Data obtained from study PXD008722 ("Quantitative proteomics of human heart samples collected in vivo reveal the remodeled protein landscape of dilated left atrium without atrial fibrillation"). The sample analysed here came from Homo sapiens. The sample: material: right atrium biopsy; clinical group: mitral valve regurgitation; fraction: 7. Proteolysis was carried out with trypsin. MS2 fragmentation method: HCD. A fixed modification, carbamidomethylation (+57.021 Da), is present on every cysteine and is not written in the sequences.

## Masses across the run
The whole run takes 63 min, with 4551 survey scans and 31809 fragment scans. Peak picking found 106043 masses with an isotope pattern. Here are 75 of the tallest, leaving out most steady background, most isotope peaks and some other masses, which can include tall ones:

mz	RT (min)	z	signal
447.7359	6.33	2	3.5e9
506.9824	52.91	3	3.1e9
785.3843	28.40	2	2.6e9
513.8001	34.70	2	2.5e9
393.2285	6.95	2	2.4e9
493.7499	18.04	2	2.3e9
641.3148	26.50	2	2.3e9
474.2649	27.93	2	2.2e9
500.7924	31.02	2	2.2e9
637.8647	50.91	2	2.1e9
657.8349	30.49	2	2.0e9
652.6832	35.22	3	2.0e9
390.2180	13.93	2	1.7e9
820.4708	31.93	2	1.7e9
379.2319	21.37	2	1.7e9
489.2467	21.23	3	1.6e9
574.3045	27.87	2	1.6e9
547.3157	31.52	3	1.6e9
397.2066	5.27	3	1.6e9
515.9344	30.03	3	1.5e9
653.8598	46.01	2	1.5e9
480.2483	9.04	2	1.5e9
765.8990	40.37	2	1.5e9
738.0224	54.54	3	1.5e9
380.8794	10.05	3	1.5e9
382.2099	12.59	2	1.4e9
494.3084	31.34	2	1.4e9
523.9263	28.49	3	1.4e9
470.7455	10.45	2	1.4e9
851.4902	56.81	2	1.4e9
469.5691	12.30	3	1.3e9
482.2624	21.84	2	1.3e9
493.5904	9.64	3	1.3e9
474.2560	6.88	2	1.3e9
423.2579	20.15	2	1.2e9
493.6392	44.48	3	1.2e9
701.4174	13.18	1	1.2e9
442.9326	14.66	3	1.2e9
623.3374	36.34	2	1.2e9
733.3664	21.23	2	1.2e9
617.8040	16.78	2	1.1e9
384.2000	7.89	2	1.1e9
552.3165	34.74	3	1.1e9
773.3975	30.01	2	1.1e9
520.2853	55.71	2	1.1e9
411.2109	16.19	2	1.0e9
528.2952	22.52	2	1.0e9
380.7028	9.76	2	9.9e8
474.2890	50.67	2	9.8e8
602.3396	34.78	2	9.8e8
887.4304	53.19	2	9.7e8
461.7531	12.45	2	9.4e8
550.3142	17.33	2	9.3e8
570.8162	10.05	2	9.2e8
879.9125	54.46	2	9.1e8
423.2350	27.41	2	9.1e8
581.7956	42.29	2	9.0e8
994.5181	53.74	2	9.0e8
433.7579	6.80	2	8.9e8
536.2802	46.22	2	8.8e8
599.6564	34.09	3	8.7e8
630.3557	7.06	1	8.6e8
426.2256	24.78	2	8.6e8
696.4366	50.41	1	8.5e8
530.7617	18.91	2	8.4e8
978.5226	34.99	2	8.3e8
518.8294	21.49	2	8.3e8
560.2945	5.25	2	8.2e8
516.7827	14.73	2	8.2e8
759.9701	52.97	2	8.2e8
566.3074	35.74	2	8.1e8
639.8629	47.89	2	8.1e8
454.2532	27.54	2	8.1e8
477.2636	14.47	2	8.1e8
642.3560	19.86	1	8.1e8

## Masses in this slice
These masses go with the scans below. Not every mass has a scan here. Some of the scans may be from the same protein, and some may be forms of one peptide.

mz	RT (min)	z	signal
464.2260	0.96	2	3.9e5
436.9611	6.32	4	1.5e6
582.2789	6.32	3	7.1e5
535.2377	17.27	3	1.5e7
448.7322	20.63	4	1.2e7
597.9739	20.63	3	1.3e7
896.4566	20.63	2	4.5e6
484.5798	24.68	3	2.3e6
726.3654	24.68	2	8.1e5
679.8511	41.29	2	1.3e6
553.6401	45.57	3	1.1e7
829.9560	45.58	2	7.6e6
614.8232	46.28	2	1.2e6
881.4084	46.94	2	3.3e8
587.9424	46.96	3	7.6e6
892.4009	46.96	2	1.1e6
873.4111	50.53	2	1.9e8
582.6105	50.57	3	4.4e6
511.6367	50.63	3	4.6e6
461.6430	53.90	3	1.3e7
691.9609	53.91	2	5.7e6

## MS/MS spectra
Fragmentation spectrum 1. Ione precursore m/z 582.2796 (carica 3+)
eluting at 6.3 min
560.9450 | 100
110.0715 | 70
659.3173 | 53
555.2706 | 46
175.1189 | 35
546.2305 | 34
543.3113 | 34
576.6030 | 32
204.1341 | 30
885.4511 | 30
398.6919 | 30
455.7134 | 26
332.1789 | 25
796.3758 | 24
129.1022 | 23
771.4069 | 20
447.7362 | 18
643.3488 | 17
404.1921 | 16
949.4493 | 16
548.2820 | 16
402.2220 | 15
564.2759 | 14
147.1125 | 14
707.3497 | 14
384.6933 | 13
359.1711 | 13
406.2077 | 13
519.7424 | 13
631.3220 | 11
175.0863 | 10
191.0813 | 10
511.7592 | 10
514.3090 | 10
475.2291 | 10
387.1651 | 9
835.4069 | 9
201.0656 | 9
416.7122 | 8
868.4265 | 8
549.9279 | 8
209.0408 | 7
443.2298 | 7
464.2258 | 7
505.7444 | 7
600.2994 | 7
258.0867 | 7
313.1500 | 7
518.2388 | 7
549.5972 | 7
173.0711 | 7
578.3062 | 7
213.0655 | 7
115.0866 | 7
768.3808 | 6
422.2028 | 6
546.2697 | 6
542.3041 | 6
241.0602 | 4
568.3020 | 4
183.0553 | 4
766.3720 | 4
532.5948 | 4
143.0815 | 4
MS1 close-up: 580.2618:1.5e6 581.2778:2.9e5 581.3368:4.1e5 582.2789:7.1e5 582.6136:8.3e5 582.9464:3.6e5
Candidates:
1. RMEELHNQEM[Oxidation]QKR 0.99
From: Splicing factor, proline- and glutamine-rich (SFPQ, P23246)
Assignments:
175.1189 → y1
578.3062 → y4
707.3497 → y5
835.4069 → y6
949.4493 → y7
475.2291 → y7++
600.2994 → y9++
546.2305 → b4
659.3173 → b5
796.3758 → b6
398.6919 → b6++
455.7134 → b7++
519.7424 → b8++
514.3090 → y4-CH4SO
643.3488 → y5-CH4SO
771.4069 → y6-CH4SO
885.4511 → y7-CH4SO
443.2298 → y7-CH4SO++
568.3020 → y9-CH4SO++
518.2388 → a4
631.3220 → a5
768.3808 → a6
560.9450 → precursor-CH4SO+++
576.6030 → precursor-NH3+++
110.0715 → immonium H

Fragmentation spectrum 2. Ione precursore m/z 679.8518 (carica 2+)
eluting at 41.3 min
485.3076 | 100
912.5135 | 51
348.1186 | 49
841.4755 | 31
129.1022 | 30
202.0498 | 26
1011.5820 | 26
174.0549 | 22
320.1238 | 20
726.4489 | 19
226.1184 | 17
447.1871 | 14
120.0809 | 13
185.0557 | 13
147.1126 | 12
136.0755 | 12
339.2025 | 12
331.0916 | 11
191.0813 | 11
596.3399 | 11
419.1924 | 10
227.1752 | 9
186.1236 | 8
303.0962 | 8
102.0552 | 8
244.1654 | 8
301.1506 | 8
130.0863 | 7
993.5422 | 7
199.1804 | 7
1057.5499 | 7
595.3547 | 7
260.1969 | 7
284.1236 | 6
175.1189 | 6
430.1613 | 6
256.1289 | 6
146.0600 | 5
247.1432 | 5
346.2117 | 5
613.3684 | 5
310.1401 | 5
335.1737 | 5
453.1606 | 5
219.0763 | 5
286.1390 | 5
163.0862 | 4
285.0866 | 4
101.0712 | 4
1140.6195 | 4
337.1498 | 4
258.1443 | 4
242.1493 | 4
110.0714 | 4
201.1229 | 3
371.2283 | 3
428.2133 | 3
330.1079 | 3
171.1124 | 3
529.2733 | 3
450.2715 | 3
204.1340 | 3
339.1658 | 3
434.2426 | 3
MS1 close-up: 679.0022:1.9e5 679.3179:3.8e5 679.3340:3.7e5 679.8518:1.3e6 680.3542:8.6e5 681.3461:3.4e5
Candidates:
1. W[Dioxidation]EVADLQPQLK 0.90
From: Cytochrome b-c1 complex subunit 2, mitochondrial (UQCRC2, P22695)
Assignments:
147.1126 → y1
260.1969 → y2
485.3076 → y4
613.3684 → y5
726.4489 → y6
841.4755 → y7
912.5135 → y8
1011.5820 → y9
1140.6195 → y10
348.1186 → b2
447.1871 → b3
129.1022 → y1-H2O
130.0863 → y1-NH3
371.2283 → y3-NH3
596.3399 → y5-NH3
330.1079 → b2-H2O
191.0813 → a1
320.1238 → a2
419.1924 → a3
171.1124 → internal VA
226.1184 → internal QP
242.1493 → internal LQ
286.1390 → internal VAD
339.2025 → internal LQP
428.2133 → internal ADLQ
101.0712 → immonium Q
102.0552 → immonium E

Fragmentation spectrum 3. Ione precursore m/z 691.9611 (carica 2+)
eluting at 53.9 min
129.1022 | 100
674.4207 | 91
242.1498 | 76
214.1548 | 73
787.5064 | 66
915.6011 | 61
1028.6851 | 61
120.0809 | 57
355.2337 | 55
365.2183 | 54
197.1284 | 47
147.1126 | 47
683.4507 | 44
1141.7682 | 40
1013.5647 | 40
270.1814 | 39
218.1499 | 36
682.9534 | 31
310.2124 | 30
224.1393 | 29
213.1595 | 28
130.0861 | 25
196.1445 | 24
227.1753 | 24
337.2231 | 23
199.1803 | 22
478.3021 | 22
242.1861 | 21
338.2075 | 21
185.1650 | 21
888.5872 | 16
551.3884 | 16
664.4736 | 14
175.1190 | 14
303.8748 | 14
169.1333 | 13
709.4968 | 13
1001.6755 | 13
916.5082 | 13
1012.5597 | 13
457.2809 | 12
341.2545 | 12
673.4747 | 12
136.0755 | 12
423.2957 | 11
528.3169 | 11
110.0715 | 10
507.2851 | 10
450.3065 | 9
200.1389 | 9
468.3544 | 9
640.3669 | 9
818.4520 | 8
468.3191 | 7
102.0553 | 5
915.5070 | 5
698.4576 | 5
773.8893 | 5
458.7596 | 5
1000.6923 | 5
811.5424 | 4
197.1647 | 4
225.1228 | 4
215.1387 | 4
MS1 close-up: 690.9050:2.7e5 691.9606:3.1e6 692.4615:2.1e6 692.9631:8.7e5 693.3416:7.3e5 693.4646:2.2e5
Candidates:
1. QLILKLPVIFAK 0.99
From: EH domain-containing protein 2 (EHD2, Q9NZN4)
Assignments:
147.1126 → y1
218.1499 → y2
365.2183 → y3
478.3021 → y4
674.4207 → y6
787.5064 → y7
915.6011 → y8
1028.6851 → y9
1141.7682 → y10
242.1498 → b2
355.2337 → b3
468.3191 → b4
709.4968 → b6
129.1022 → y1-H2O
130.0861 → y1-NH3
200.1389 → y2-H2O
224.1393 → b2-H2O
225.1228 → b2-NH3
337.2231 → b3-H2O
338.2075 → b3-NH3
450.3065 → b4-H2O
888.5872 → b8-NH3
1000.6923 → b9-H2O
1001.6755 → b9-NH3
214.1548 → a2
682.9534 → precursor-H2O++
683.4507 → precursor-NH3++
169.1333 → internal PV-CO
185.1650 → internal VI-CO
197.1284 → internal PV
199.1803 → internal LI-CO
213.1595 → internal VI
227.1753 → internal LI
242.1861 → internal LK
310.2124 → internal LPV
423.2957 → internal LPVI
457.2809 → internal PVIF
468.3544 → internal LILK
528.3169 → internal PVIFA
120.0809 → immonium F

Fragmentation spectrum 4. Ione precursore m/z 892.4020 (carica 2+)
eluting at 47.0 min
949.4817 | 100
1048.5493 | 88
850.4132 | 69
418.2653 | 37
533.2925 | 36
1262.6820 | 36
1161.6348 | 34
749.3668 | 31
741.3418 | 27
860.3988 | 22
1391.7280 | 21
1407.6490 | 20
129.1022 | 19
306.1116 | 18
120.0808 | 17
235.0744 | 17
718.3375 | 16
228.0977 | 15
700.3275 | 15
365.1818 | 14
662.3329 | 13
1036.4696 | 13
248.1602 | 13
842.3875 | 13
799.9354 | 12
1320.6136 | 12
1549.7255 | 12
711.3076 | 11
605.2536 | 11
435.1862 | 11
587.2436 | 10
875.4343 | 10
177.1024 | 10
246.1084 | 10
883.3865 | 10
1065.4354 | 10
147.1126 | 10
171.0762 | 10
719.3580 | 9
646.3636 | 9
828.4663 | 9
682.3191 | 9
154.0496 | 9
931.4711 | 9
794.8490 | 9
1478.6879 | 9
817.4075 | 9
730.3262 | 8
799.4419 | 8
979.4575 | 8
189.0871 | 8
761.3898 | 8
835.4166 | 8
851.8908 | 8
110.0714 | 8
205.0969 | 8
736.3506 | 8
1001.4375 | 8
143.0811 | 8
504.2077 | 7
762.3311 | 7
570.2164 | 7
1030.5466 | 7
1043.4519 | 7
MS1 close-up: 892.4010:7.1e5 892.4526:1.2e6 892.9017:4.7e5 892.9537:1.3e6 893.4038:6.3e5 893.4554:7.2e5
Candidates:
1. SM[Oxidation]AASGNLGHTPFVDEL plus a sodium ion in place of a proton (+21.982 Da), site not determined 0.90
From: Cytochrome b-c1 complex subunit 2, mitochondrial (UQCRC2, P22695)
Assignments:
741.3418 → y6
842.3875 → y7
979.4575 → y8
1036.4696 → y9
1320.6136 → y12
1407.6490 → y13
1478.6879 → y14
1549.7255 → y15
235.0744 → b2
306.1116 → b3
1043.4519 → b11
762.3311 → b15++
171.0762 → b2-CH4SO
860.3988 → precursor-CH4SO++
883.3865 → precursor-H2O++
110.0714 → immonium H
120.0808 → immonium F

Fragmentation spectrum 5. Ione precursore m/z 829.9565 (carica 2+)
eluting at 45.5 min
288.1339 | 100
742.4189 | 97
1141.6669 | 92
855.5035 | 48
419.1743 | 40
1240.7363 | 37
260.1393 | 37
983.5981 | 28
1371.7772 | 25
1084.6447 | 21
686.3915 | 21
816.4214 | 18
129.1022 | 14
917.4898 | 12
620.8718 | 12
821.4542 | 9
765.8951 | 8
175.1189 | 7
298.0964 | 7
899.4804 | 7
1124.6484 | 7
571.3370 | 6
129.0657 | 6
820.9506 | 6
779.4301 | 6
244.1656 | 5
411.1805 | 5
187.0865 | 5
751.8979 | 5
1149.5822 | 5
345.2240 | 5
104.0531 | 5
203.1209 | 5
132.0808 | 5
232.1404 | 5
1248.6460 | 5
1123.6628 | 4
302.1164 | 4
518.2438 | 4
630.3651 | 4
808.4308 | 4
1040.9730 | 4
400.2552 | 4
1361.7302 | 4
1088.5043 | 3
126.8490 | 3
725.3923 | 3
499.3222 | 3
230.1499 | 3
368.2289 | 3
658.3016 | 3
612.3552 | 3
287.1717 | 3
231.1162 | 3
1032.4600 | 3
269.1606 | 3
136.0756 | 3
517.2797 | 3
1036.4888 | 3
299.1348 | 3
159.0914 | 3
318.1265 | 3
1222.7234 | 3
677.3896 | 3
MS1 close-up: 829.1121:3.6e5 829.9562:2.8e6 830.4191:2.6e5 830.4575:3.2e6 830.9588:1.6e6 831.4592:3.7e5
Candidates:
1. TWMVGTKLPNSVLGR 0.99
From: EH domain-containing protein 2 (EHD2, Q9NZN4)
Assignments:
175.1189 → y1
232.1404 → y2
345.2240 → y3
742.4189 → y7
855.5035 → y8
983.5981 → y9
1084.6447 → y10
1141.6669 → y11
571.3370 → y11++
1240.7363 → y12
620.8718 → y12++
1371.7772 → y13
686.3915 → y13++
779.4301 → y14++
288.1339 → b2
419.1743 → b3
518.2438 → b4
917.4898 → b8
725.3923 → y7-NH3
1123.6628 → y11-H2O
1124.6484 → y11-NH3
1222.7234 → y12-H2O
612.3552 → y12-NH3++
677.3896 → y13-H2O++
658.3016 → b6-H2O
899.4804 → b8-H2O
260.1393 → a2
820.9506 → precursor-H2O++
203.1209 → internal MV-CO
230.1499 → internal TK
231.1162 → internal MV
269.1606 → internal GTK-H2O
287.1717 → internal GTK
299.1348 → internal PNS
318.1265 → internal WM
400.2552 → internal GTKL
104.0531 → immonium M
159.0914 → immonium W
821.4542 → precursor-H2O++ M+1

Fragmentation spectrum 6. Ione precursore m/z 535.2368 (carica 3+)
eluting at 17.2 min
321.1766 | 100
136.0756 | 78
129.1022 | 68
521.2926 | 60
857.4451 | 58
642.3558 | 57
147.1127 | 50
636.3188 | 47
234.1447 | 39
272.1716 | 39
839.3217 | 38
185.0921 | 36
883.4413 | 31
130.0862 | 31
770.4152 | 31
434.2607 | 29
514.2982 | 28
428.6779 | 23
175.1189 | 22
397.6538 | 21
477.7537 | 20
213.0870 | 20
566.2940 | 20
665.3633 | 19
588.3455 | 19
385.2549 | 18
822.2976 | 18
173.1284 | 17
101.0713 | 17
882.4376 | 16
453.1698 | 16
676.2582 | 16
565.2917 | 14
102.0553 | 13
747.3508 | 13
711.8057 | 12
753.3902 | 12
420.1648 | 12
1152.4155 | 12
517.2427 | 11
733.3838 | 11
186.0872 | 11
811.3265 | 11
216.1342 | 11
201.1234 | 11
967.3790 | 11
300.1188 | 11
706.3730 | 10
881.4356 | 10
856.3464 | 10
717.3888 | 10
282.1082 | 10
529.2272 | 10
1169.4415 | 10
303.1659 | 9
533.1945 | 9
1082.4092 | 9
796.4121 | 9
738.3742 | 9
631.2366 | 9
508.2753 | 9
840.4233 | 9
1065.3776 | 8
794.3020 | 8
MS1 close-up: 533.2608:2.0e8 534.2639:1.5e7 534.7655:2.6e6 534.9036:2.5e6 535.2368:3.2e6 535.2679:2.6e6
Candidates: unassigned

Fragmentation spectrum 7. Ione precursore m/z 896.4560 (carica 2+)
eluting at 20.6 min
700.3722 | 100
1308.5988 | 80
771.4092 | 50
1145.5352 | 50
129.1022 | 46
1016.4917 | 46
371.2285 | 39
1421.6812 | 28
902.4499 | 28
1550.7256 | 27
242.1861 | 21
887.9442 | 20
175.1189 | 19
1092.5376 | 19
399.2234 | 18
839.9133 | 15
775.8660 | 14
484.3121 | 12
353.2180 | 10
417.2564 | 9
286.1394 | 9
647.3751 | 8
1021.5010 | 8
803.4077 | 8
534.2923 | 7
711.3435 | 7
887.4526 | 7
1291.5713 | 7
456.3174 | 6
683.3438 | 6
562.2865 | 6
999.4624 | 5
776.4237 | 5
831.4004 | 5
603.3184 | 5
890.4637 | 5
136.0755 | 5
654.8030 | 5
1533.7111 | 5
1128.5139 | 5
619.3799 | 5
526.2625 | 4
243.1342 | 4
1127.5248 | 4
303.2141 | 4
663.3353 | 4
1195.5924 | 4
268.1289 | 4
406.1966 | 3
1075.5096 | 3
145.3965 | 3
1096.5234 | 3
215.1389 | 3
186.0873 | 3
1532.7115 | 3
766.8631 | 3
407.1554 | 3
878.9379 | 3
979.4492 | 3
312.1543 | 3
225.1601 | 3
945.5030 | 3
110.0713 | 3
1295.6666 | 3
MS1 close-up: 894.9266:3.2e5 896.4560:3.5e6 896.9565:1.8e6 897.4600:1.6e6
Candidates:
1. LKEIYENMAPGENKR 0.99
From: 26S proteasome non-ATPase regulatory subunit 2 (PSMD2, Q13200)
Assignments:
175.1189 → y1
303.2141 → y2
417.2564 → y3
603.3184 → y5
700.3722 → y6
771.4092 → y7
902.4499 → y8
1016.4917 → y9
1145.5352 → y10
1308.5988 → y11
654.8030 → y11++
1421.6812 → y12
711.3435 → y12++
1550.7256 → y13
775.8660 → y13++
839.9133 → y14++
242.1861 → b2
371.2285 → b3
484.3121 → b4
647.3751 → b5
776.4237 → b6
890.4637 → b7
1021.5010 → b8
1092.5376 → b9
683.3438 → y6-NH3
999.4624 → y9-NH3
1127.5248 → y10-H2O
1128.5139 → y10-NH3
1291.5713 → y11-NH3
1532.7115 → y13-H2O
1533.7111 → y13-NH3
766.8631 → y13-H2O++
831.4004 → y14-NH3++
225.1601 → b2-NH3
353.2180 → b3-H2O
1075.5096 → b9-NH3
456.3174 → a4
619.3799 → a5
887.4526 → precursor-H2O++
887.9442 → precursor-NH3++
215.1389 → internal EI-CO
243.1342 → internal EI
406.1966 → internal EIY
407.1554 → internal YEN
526.2625 → internal PGENK
534.2923 → internal KEIY
136.0755 → immonium Y

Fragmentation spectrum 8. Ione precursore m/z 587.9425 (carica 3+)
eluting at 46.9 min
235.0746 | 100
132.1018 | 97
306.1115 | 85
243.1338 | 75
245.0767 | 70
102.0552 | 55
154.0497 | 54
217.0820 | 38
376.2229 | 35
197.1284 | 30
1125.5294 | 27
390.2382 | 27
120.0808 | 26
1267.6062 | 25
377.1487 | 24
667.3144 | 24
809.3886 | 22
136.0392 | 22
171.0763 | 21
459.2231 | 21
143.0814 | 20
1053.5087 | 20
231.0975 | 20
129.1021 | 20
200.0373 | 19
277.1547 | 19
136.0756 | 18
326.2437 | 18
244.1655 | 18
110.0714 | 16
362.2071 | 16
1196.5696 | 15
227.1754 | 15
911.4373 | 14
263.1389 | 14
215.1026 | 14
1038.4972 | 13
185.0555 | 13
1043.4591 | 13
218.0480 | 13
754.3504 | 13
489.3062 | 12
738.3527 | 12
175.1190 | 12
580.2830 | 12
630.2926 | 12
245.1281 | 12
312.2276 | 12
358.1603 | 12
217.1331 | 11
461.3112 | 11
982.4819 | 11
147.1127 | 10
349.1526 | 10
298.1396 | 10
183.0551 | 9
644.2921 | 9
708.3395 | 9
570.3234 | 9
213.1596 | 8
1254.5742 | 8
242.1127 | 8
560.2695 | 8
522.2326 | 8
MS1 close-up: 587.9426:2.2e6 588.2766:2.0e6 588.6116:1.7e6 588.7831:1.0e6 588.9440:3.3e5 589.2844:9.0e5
Relative to scan 4, this peptide measures about 21.98 Da lighter. The peaks in common include that scan's b2, b3 and b11.
Candidates:
1. SM[Oxidation]AASGNLGHTPFVDEL 0.90
From: Cytochrome b-c1 complex subunit 2, mitochondrial (UQCRC2, P22695)
Assignments:
132.1018 → y1
235.0746 → b2
306.1115 → b3
377.1487 → b4
1043.4591 → b11
522.2326 → b11++
644.2921 → b13++
243.1338 → y2-H2O
358.1603 → y3-H2O
171.0763 → b2-CH4SO
242.1127 → b3-CH4SO
349.1526 → a4
459.2231 → internal PFVD
102.0552 → immonium E
110.0714 → immonium H
120.0808 → immonium F

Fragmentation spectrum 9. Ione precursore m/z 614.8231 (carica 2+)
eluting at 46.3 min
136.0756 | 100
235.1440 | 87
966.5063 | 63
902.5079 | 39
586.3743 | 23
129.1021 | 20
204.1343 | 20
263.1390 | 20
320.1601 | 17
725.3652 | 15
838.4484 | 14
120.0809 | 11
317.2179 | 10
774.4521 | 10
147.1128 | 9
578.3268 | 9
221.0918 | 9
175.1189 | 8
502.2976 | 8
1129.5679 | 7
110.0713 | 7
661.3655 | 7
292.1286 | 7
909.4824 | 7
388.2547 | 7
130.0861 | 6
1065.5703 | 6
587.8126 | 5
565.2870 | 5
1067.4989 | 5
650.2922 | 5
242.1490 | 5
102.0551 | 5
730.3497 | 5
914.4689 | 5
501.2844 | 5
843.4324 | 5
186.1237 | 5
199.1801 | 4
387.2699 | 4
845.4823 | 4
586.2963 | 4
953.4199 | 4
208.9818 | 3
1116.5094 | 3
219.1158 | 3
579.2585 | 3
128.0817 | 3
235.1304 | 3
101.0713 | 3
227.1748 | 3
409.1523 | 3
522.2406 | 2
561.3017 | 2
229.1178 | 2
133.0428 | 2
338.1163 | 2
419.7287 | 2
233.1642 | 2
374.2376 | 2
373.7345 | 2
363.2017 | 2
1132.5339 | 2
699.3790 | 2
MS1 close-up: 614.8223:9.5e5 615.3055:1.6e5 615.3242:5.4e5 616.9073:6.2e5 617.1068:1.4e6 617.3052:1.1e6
Candidates:
1. VYGALM[Oxidation]W[Trp->Kynurenin]ALGK 0.90
From: EH domain-containing protein 2 (EHD2, Q9NZN4)
Assignments:
147.1128 → y1
204.1343 → y2
317.2179 → y3
388.2547 → y4
578.3268 → y5
725.3652 → y6
838.4484 → y7
419.7287 → y7++
909.4824 → y8
966.5063 → y9
1129.5679 → y10
565.2870 → y10++
263.1390 → b2
320.1601 → b3
129.1021 → y1-H2O
130.0861 → y1-NH3
186.1237 → y2-H2O
561.3017 → y5-NH3
661.3655 → y6-CH4SO
774.4521 → y7-CH4SO
845.4823 → y8-CH4SO
902.5079 → y9-CH4SO
1065.5703 → y10-CH4SO
235.1440 → a2
221.0918 → internal YG
242.1490 → internal GAL
292.1286 → internal YGA
338.1163 → internal M[Oxidation]W[Trp->Kynurenin]
409.1523 → internal M[Oxidation]W[Trp->Kynurenin]A
522.2406 → internal ALM[Oxidation]W[Trp->Kynurenin]
136.0756 → immonium Y

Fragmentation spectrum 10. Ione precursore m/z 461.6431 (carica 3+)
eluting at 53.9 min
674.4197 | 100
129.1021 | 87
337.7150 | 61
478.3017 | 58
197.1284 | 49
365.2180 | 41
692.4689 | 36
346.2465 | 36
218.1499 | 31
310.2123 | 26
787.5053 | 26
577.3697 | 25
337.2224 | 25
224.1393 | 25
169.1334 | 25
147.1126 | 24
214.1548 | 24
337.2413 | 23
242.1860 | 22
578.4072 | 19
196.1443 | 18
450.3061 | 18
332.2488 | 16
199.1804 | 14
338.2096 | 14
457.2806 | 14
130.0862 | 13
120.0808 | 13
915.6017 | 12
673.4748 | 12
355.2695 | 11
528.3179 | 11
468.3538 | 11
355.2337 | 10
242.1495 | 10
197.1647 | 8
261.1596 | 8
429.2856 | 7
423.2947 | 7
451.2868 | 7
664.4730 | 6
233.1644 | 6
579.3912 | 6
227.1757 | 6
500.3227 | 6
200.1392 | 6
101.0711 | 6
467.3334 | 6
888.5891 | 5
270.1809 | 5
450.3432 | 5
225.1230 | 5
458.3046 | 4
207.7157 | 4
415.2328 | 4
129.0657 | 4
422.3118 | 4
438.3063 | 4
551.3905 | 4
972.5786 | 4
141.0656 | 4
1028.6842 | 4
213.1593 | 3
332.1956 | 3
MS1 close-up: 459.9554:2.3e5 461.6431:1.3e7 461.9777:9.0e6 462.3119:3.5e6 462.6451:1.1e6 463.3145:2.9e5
Same neutral mass as scan 3, at another charge and at about the same time. Recurring here: scan 3's y1, y2, y3, y4, y6, y7, y8 and y9.
Candidates:
1. QLILKLPVIFAK 0.99
From: EH domain-containing protein 2 (EHD2, Q9NZN4)
Assignments:
147.1126 → y1
218.1499 → y2
365.2180 → y3
478.3017 → y4
577.3697 → y5
674.4197 → y6
337.7150 → y6++
787.5053 → y7
915.6017 → y8
458.3046 → y8++
1028.6842 → y9
242.1495 → b2
355.2337 → b3
129.1021 → y1-H2O
130.0862 → y1-NH3
200.1392 → y2-H2O
224.1393 → b2-H2O
225.1230 → b2-NH3
337.2224 → b3-H2O
338.2096 → b3-NH3
450.3061 → b4-H2O
451.2868 → b4-NH3
578.4072 → b5-H2O
579.3912 → b5-NH3
692.4689 → b6-NH3
346.2465 → b6-H2O++
888.5891 → b8-NH3
101.0711 → a1
214.1548 → a2
169.1334 → internal PV-CO
197.1284 → internal PV
199.1804 → internal LI-CO
213.1593 → internal VI
227.1757 → internal LI
233.1644 → internal IF-CO
242.1860 → internal LK
261.1596 → internal IF
310.2123 → internal LPV
332.1956 → internal IFA
355.2695 → internal ILK
423.2947 → internal LPVI
438.3063 → internal KLPV
457.2806 → internal PVIF
468.3538 → internal LILK
528.3179 → internal PVIFA
120.0808 → immonium F

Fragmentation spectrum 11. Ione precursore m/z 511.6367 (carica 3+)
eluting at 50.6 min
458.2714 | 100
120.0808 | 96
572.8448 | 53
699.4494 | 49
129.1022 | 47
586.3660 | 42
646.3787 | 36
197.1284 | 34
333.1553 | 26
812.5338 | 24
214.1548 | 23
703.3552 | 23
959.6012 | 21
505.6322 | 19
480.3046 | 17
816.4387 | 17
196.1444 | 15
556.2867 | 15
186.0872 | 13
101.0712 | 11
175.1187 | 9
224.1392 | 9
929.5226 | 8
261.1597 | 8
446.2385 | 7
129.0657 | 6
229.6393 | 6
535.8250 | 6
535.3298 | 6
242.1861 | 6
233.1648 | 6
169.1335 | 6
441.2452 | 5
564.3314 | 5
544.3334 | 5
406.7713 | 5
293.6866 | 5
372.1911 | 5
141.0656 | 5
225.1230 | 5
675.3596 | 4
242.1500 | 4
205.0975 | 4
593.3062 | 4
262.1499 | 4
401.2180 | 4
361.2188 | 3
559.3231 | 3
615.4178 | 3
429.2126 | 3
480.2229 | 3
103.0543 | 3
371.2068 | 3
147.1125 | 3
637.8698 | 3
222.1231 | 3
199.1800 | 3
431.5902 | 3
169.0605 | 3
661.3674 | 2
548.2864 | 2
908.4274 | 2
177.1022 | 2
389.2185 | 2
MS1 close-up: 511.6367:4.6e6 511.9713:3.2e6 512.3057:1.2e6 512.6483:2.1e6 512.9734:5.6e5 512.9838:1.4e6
Candidates:
1. QLFGQFLLKPVSR 0.99
From: Junctional cadherin 5-associated protein (JCAD, Q9P266)
Assignments:
175.1187 → y1
262.1499 → y2
361.2188 → y3
458.2714 → y4
229.6393 → y4++
586.3660 → y5
293.6866 → y5++
699.4494 → y6
812.5338 → y7
406.7713 → y7++
959.6012 → y8
480.3046 → y8++
544.3334 → y9++
572.8448 → y10++
646.3787 → y11++
242.1500 → b2
389.2185 → b3
446.2385 → b4
441.2452 → y4-NH3
535.3298 → y9-H2O++
535.8250 → y9-NH3++
564.3314 → y10-NH3++
637.8698 → y11-NH3++
224.1392 → b2-H2O
225.1230 → b2-NH3
371.2068 → b3-H2O
372.1911 → b3-NH3
429.2126 → b4-NH3
556.2867 → b5-H2O
703.3552 → b6-H2O
816.4387 → b7-H2O
929.5226 → b8-H2O
101.0712 → a1
214.1548 → a2
505.6322 → precursor-H2O+++
169.1335 → internal PV-CO
177.1022 → internal FG-CO
186.0872 → internal GQ
197.1284 → internal PV
205.0975 → internal FG
233.1648 → internal LF-CO
242.1861 → internal LK
261.1597 → internal LF
333.1553 → internal FGQ
480.2229 → internal FGQF
120.0808 → immonium F

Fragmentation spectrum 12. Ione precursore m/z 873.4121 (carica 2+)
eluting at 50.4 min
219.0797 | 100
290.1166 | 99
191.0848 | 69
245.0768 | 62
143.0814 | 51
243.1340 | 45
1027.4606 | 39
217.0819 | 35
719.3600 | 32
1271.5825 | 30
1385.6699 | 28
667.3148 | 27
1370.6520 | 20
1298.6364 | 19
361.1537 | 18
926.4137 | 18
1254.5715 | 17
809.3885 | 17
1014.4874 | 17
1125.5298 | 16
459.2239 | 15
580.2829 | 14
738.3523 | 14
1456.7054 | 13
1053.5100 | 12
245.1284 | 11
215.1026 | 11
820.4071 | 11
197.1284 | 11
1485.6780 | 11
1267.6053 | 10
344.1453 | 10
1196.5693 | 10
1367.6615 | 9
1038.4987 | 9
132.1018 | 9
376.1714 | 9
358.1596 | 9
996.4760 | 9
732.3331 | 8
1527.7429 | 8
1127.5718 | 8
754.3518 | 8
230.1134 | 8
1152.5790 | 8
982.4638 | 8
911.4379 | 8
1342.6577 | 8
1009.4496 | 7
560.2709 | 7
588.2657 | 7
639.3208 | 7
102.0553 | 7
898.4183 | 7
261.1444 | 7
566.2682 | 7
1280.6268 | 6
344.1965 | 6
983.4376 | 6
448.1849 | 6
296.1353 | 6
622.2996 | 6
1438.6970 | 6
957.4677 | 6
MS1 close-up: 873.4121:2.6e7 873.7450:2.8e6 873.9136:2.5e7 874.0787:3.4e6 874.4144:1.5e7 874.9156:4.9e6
Relative to scan 8, this peptide measures about 16.00 Da lighter. Shared peaks include that scan's y1. Moved by the same mass: scan 8's b2 to 219.0797, b3 to 290.1166, b4 to 361.1537, b11 to 1027.4606.
Candidates:
1. SMAASGNLGHTPFVDEL 0.99
From: Cytochrome b-c1 complex subunit 2, mitochondrial (UQCRC2, P22695)
Assignments:
132.1018 → y1
261.1444 → y2
376.1714 → y3
719.3600 → y6
820.4071 → y7
957.4677 → y8
1014.4874 → y9
1127.5718 → y10
1298.6364 → y12
1385.6699 → y13
1456.7054 → y14
1527.7429 → y15
219.0797 → b2
290.1166 → b3
361.1537 → b4
448.1849 → b5
732.3331 → b8
926.4137 → b10
1027.4606 → b11
1271.5825 → b13
1370.6520 → b14
1485.6780 → b15
243.1340 → y2-H2O
358.1596 → y3-H2O
996.4760 → y9-H2O
1280.6268 → y12-H2O
1367.6615 → y13-H2O
1438.6970 → y14-H2O
1009.4496 → b11-H2O
191.0848 → a2
898.4183 → a10
1342.6577 → a14
143.0814 → internal AA
215.1026 → internal VD
217.0819 → internal DE-CO
230.1134 → internal AAS
245.0768 → internal DE
245.1284 → internal PF
296.1353 → internal GHT
344.1453 → internal VDE
344.1965 → internal PFV
459.2239 → internal PFVD
588.2657 → internal PFVDE
102.0553 → immonium E

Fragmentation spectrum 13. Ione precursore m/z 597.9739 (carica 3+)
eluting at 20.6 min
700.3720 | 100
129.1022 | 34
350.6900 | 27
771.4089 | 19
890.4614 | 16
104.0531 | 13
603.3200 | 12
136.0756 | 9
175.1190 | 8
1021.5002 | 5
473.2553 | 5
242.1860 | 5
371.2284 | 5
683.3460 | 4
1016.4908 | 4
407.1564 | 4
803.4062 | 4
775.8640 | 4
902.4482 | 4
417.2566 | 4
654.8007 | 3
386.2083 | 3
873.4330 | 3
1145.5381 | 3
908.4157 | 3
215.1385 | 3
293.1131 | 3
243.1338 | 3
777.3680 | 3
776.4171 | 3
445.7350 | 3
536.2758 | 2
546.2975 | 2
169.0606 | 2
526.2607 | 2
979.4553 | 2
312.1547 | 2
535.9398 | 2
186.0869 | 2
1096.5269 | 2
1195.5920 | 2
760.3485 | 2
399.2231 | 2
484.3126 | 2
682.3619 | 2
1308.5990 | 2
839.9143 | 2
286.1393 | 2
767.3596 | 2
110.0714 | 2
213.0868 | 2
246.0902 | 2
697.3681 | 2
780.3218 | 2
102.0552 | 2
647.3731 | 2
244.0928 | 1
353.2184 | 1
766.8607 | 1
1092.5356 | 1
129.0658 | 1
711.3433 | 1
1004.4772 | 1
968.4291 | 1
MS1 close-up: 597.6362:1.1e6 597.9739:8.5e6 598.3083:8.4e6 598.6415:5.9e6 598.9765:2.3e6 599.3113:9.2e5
Same neutral mass as scan 7, at another charge and at about the same time. Shared peaks include scan 7's y8, y9, y10, y11, y11++, y12++, y13++ and y14++.
Candidates:
1. LKEIYENMAPGENKR 0.99
From: 26S proteasome non-ATPase regulatory subunit 2 (PSMD2, Q13200)
Assignments:
175.1190 → y1
417.2566 → y3
546.2975 → y4
603.3200 → y5
700.3720 → y6
350.6900 → y6++
771.4089 → y7
386.2083 → y7++
902.4482 → y8
1016.4908 → y9
1145.5381 → y10
1308.5990 → y11
654.8007 → y11++
711.3433 → y12++
775.8640 → y13++
839.9143 → y14++
242.1860 → b2
371.2284 → b3
484.3126 → b4
647.3731 → b5
776.4171 → b6
890.4614 → b7
445.7350 → b7++
1021.5002 → b8
1092.5356 → b9
682.3619 → y6-H2O
683.3460 → y6-NH3
766.8607 → y13-H2O++
767.3596 → y13-NH3++
353.2184 → b3-H2O
873.4330 → b7-NH3
1004.4772 → b8-NH3
215.1385 → internal EI-CO
243.1338 → internal EI
244.0928 → internal EN
246.0902 → internal NM
293.1131 → internal YE
407.1564 → internal YEN
526.2607 → internal PGENK
102.0552 → immonium E
104.0531 → immonium M
136.0756 → immonium Y

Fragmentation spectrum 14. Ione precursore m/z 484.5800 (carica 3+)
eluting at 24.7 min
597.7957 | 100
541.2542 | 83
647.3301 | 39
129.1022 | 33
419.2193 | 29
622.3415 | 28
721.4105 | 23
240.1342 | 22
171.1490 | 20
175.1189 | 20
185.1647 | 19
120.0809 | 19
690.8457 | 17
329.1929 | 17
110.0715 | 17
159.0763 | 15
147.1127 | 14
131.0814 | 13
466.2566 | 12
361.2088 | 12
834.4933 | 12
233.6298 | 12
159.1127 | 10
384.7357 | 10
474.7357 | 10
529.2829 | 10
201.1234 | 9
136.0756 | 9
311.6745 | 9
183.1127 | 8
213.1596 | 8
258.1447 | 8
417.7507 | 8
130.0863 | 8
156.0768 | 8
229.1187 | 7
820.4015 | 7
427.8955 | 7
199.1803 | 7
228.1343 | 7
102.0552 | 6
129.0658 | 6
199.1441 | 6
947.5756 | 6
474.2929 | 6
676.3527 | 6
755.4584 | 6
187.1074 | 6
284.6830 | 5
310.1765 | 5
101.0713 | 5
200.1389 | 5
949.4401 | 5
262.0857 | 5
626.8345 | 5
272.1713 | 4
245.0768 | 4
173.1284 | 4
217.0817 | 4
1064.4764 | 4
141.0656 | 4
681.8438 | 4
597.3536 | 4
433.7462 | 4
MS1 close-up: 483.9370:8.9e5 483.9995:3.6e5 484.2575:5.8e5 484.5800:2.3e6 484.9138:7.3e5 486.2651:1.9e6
Candidates:
1. ASVLDEGSFGGTRR 0.90
From: Isoform 4 of Leucine-rich repeat flightless-interacting protein 1 (LRRFIP1, Q32MZ4-4)
Assignments:
175.1189 → y1
419.2193 → y8++
541.2542 → y10++
597.7957 → y11++
647.3301 → y12++
690.8457 → y13++
159.0763 → b2
258.1447 → b3
529.2829 → y5-NH3
676.3527 → y6-NH3
820.4015 → y8-NH3
949.4401 → y9-NH3
474.7357 → y9-H2O++
1064.4764 → y10-NH3
681.8438 → y13-H2O++
141.0656 → b2-H2O
240.1342 → b3-H2O
131.0814 → a2
159.1127 → internal SV-CO
185.1647 → internal VL-CO
187.1074 → internal SV
201.1234 → internal LD-CO
213.1596 → internal VL
217.0817 → internal DE-CO
229.1187 → internal LD
245.0768 → internal DE
102.0552 → immonium E
120.0809 → immonium F
Probably mixed in: AGNNM[Oxidation]LLVGVHGPR, 3+, precursor 484.26. Ions: b2 129.0658, y2 272.1713, y3 329.1929, y6 622.3415, y7 721.4105, y8 834.4933, y9 947.5756

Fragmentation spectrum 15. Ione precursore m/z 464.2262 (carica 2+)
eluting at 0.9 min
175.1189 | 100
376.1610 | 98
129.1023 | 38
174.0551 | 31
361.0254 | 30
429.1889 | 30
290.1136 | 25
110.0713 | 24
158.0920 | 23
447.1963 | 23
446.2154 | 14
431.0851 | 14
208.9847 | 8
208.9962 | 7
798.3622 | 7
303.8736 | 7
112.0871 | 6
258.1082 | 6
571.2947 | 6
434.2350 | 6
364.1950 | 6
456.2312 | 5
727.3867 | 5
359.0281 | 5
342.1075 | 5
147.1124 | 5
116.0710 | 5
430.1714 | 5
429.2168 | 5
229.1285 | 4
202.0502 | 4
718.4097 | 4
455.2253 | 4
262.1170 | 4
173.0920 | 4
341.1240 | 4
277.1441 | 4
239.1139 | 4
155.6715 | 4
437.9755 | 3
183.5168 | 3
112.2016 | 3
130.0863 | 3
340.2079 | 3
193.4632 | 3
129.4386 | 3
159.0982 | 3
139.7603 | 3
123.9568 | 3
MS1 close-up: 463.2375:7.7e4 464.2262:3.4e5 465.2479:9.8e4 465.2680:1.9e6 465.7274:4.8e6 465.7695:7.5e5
Candidates: none found

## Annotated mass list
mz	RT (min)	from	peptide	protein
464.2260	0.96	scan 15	unknown	-
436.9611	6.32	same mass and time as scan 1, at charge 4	RMEELHNQEM[Oxidation]QKR	SFPQ
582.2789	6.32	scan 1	RMEELHNQEM[Oxidation]QKR	SFPQ
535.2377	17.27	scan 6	unknown	-
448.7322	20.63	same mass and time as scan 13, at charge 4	LKEIYENMAPGENKR	PSMD2
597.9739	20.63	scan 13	LKEIYENMAPGENKR	PSMD2
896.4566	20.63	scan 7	LKEIYENMAPGENKR	PSMD2
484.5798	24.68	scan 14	ASVLDEGSFGGTRR	LRRFIP1
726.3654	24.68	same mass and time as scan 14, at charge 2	ASVLDEGSFGGTRR	LRRFIP1
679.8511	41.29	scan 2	W[Dioxidation]EVADLQPQLK	UQCRC2
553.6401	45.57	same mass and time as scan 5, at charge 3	TWMVGTKLPNSVLGR	EHD2
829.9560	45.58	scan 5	TWMVGTKLPNSVLGR	EHD2
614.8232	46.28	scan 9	VYGALM[Oxidation]W[Trp->Kynurenin]ALGK	EHD2
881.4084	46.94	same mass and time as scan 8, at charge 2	SM[Oxidation]AASGNLGHTPFVDEL	UQCRC2
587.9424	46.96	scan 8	SM[Oxidation]AASGNLGHTPFVDEL	UQCRC2
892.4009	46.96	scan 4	SM[Oxidation]AASGNLGHTPFVDEL with a sodium ion in place of a proton (+21.982 Da); the site is not settled	UQCRC2
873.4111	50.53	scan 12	SMAASGNLGHTPFVDEL	UQCRC2
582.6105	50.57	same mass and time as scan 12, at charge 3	SMAASGNLGHTPFVDEL	UQCRC2
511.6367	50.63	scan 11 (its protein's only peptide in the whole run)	QLFGQFLLKPVSR	JCAD (rests on one peptide)
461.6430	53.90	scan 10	QLILKLPVIFAK	EHD2
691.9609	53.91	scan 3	QLILKLPVIFAK	EHD2

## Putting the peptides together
- Scans 2, 4, 8 and 12: 2 peptides of Cytochrome b-c1 complex subunit 2, mitochondrial (UQCRC2, P22695). These scans cover residues 149-159 and 437-453 of its 453 residues.
- Scans 3, 5, 9 and 10: 3 peptides of EH domain-containing protein 2 (EHD2, Q9NZN4). These scans cover residues 232-242, 330-341 and 474-488 of its 543 residues.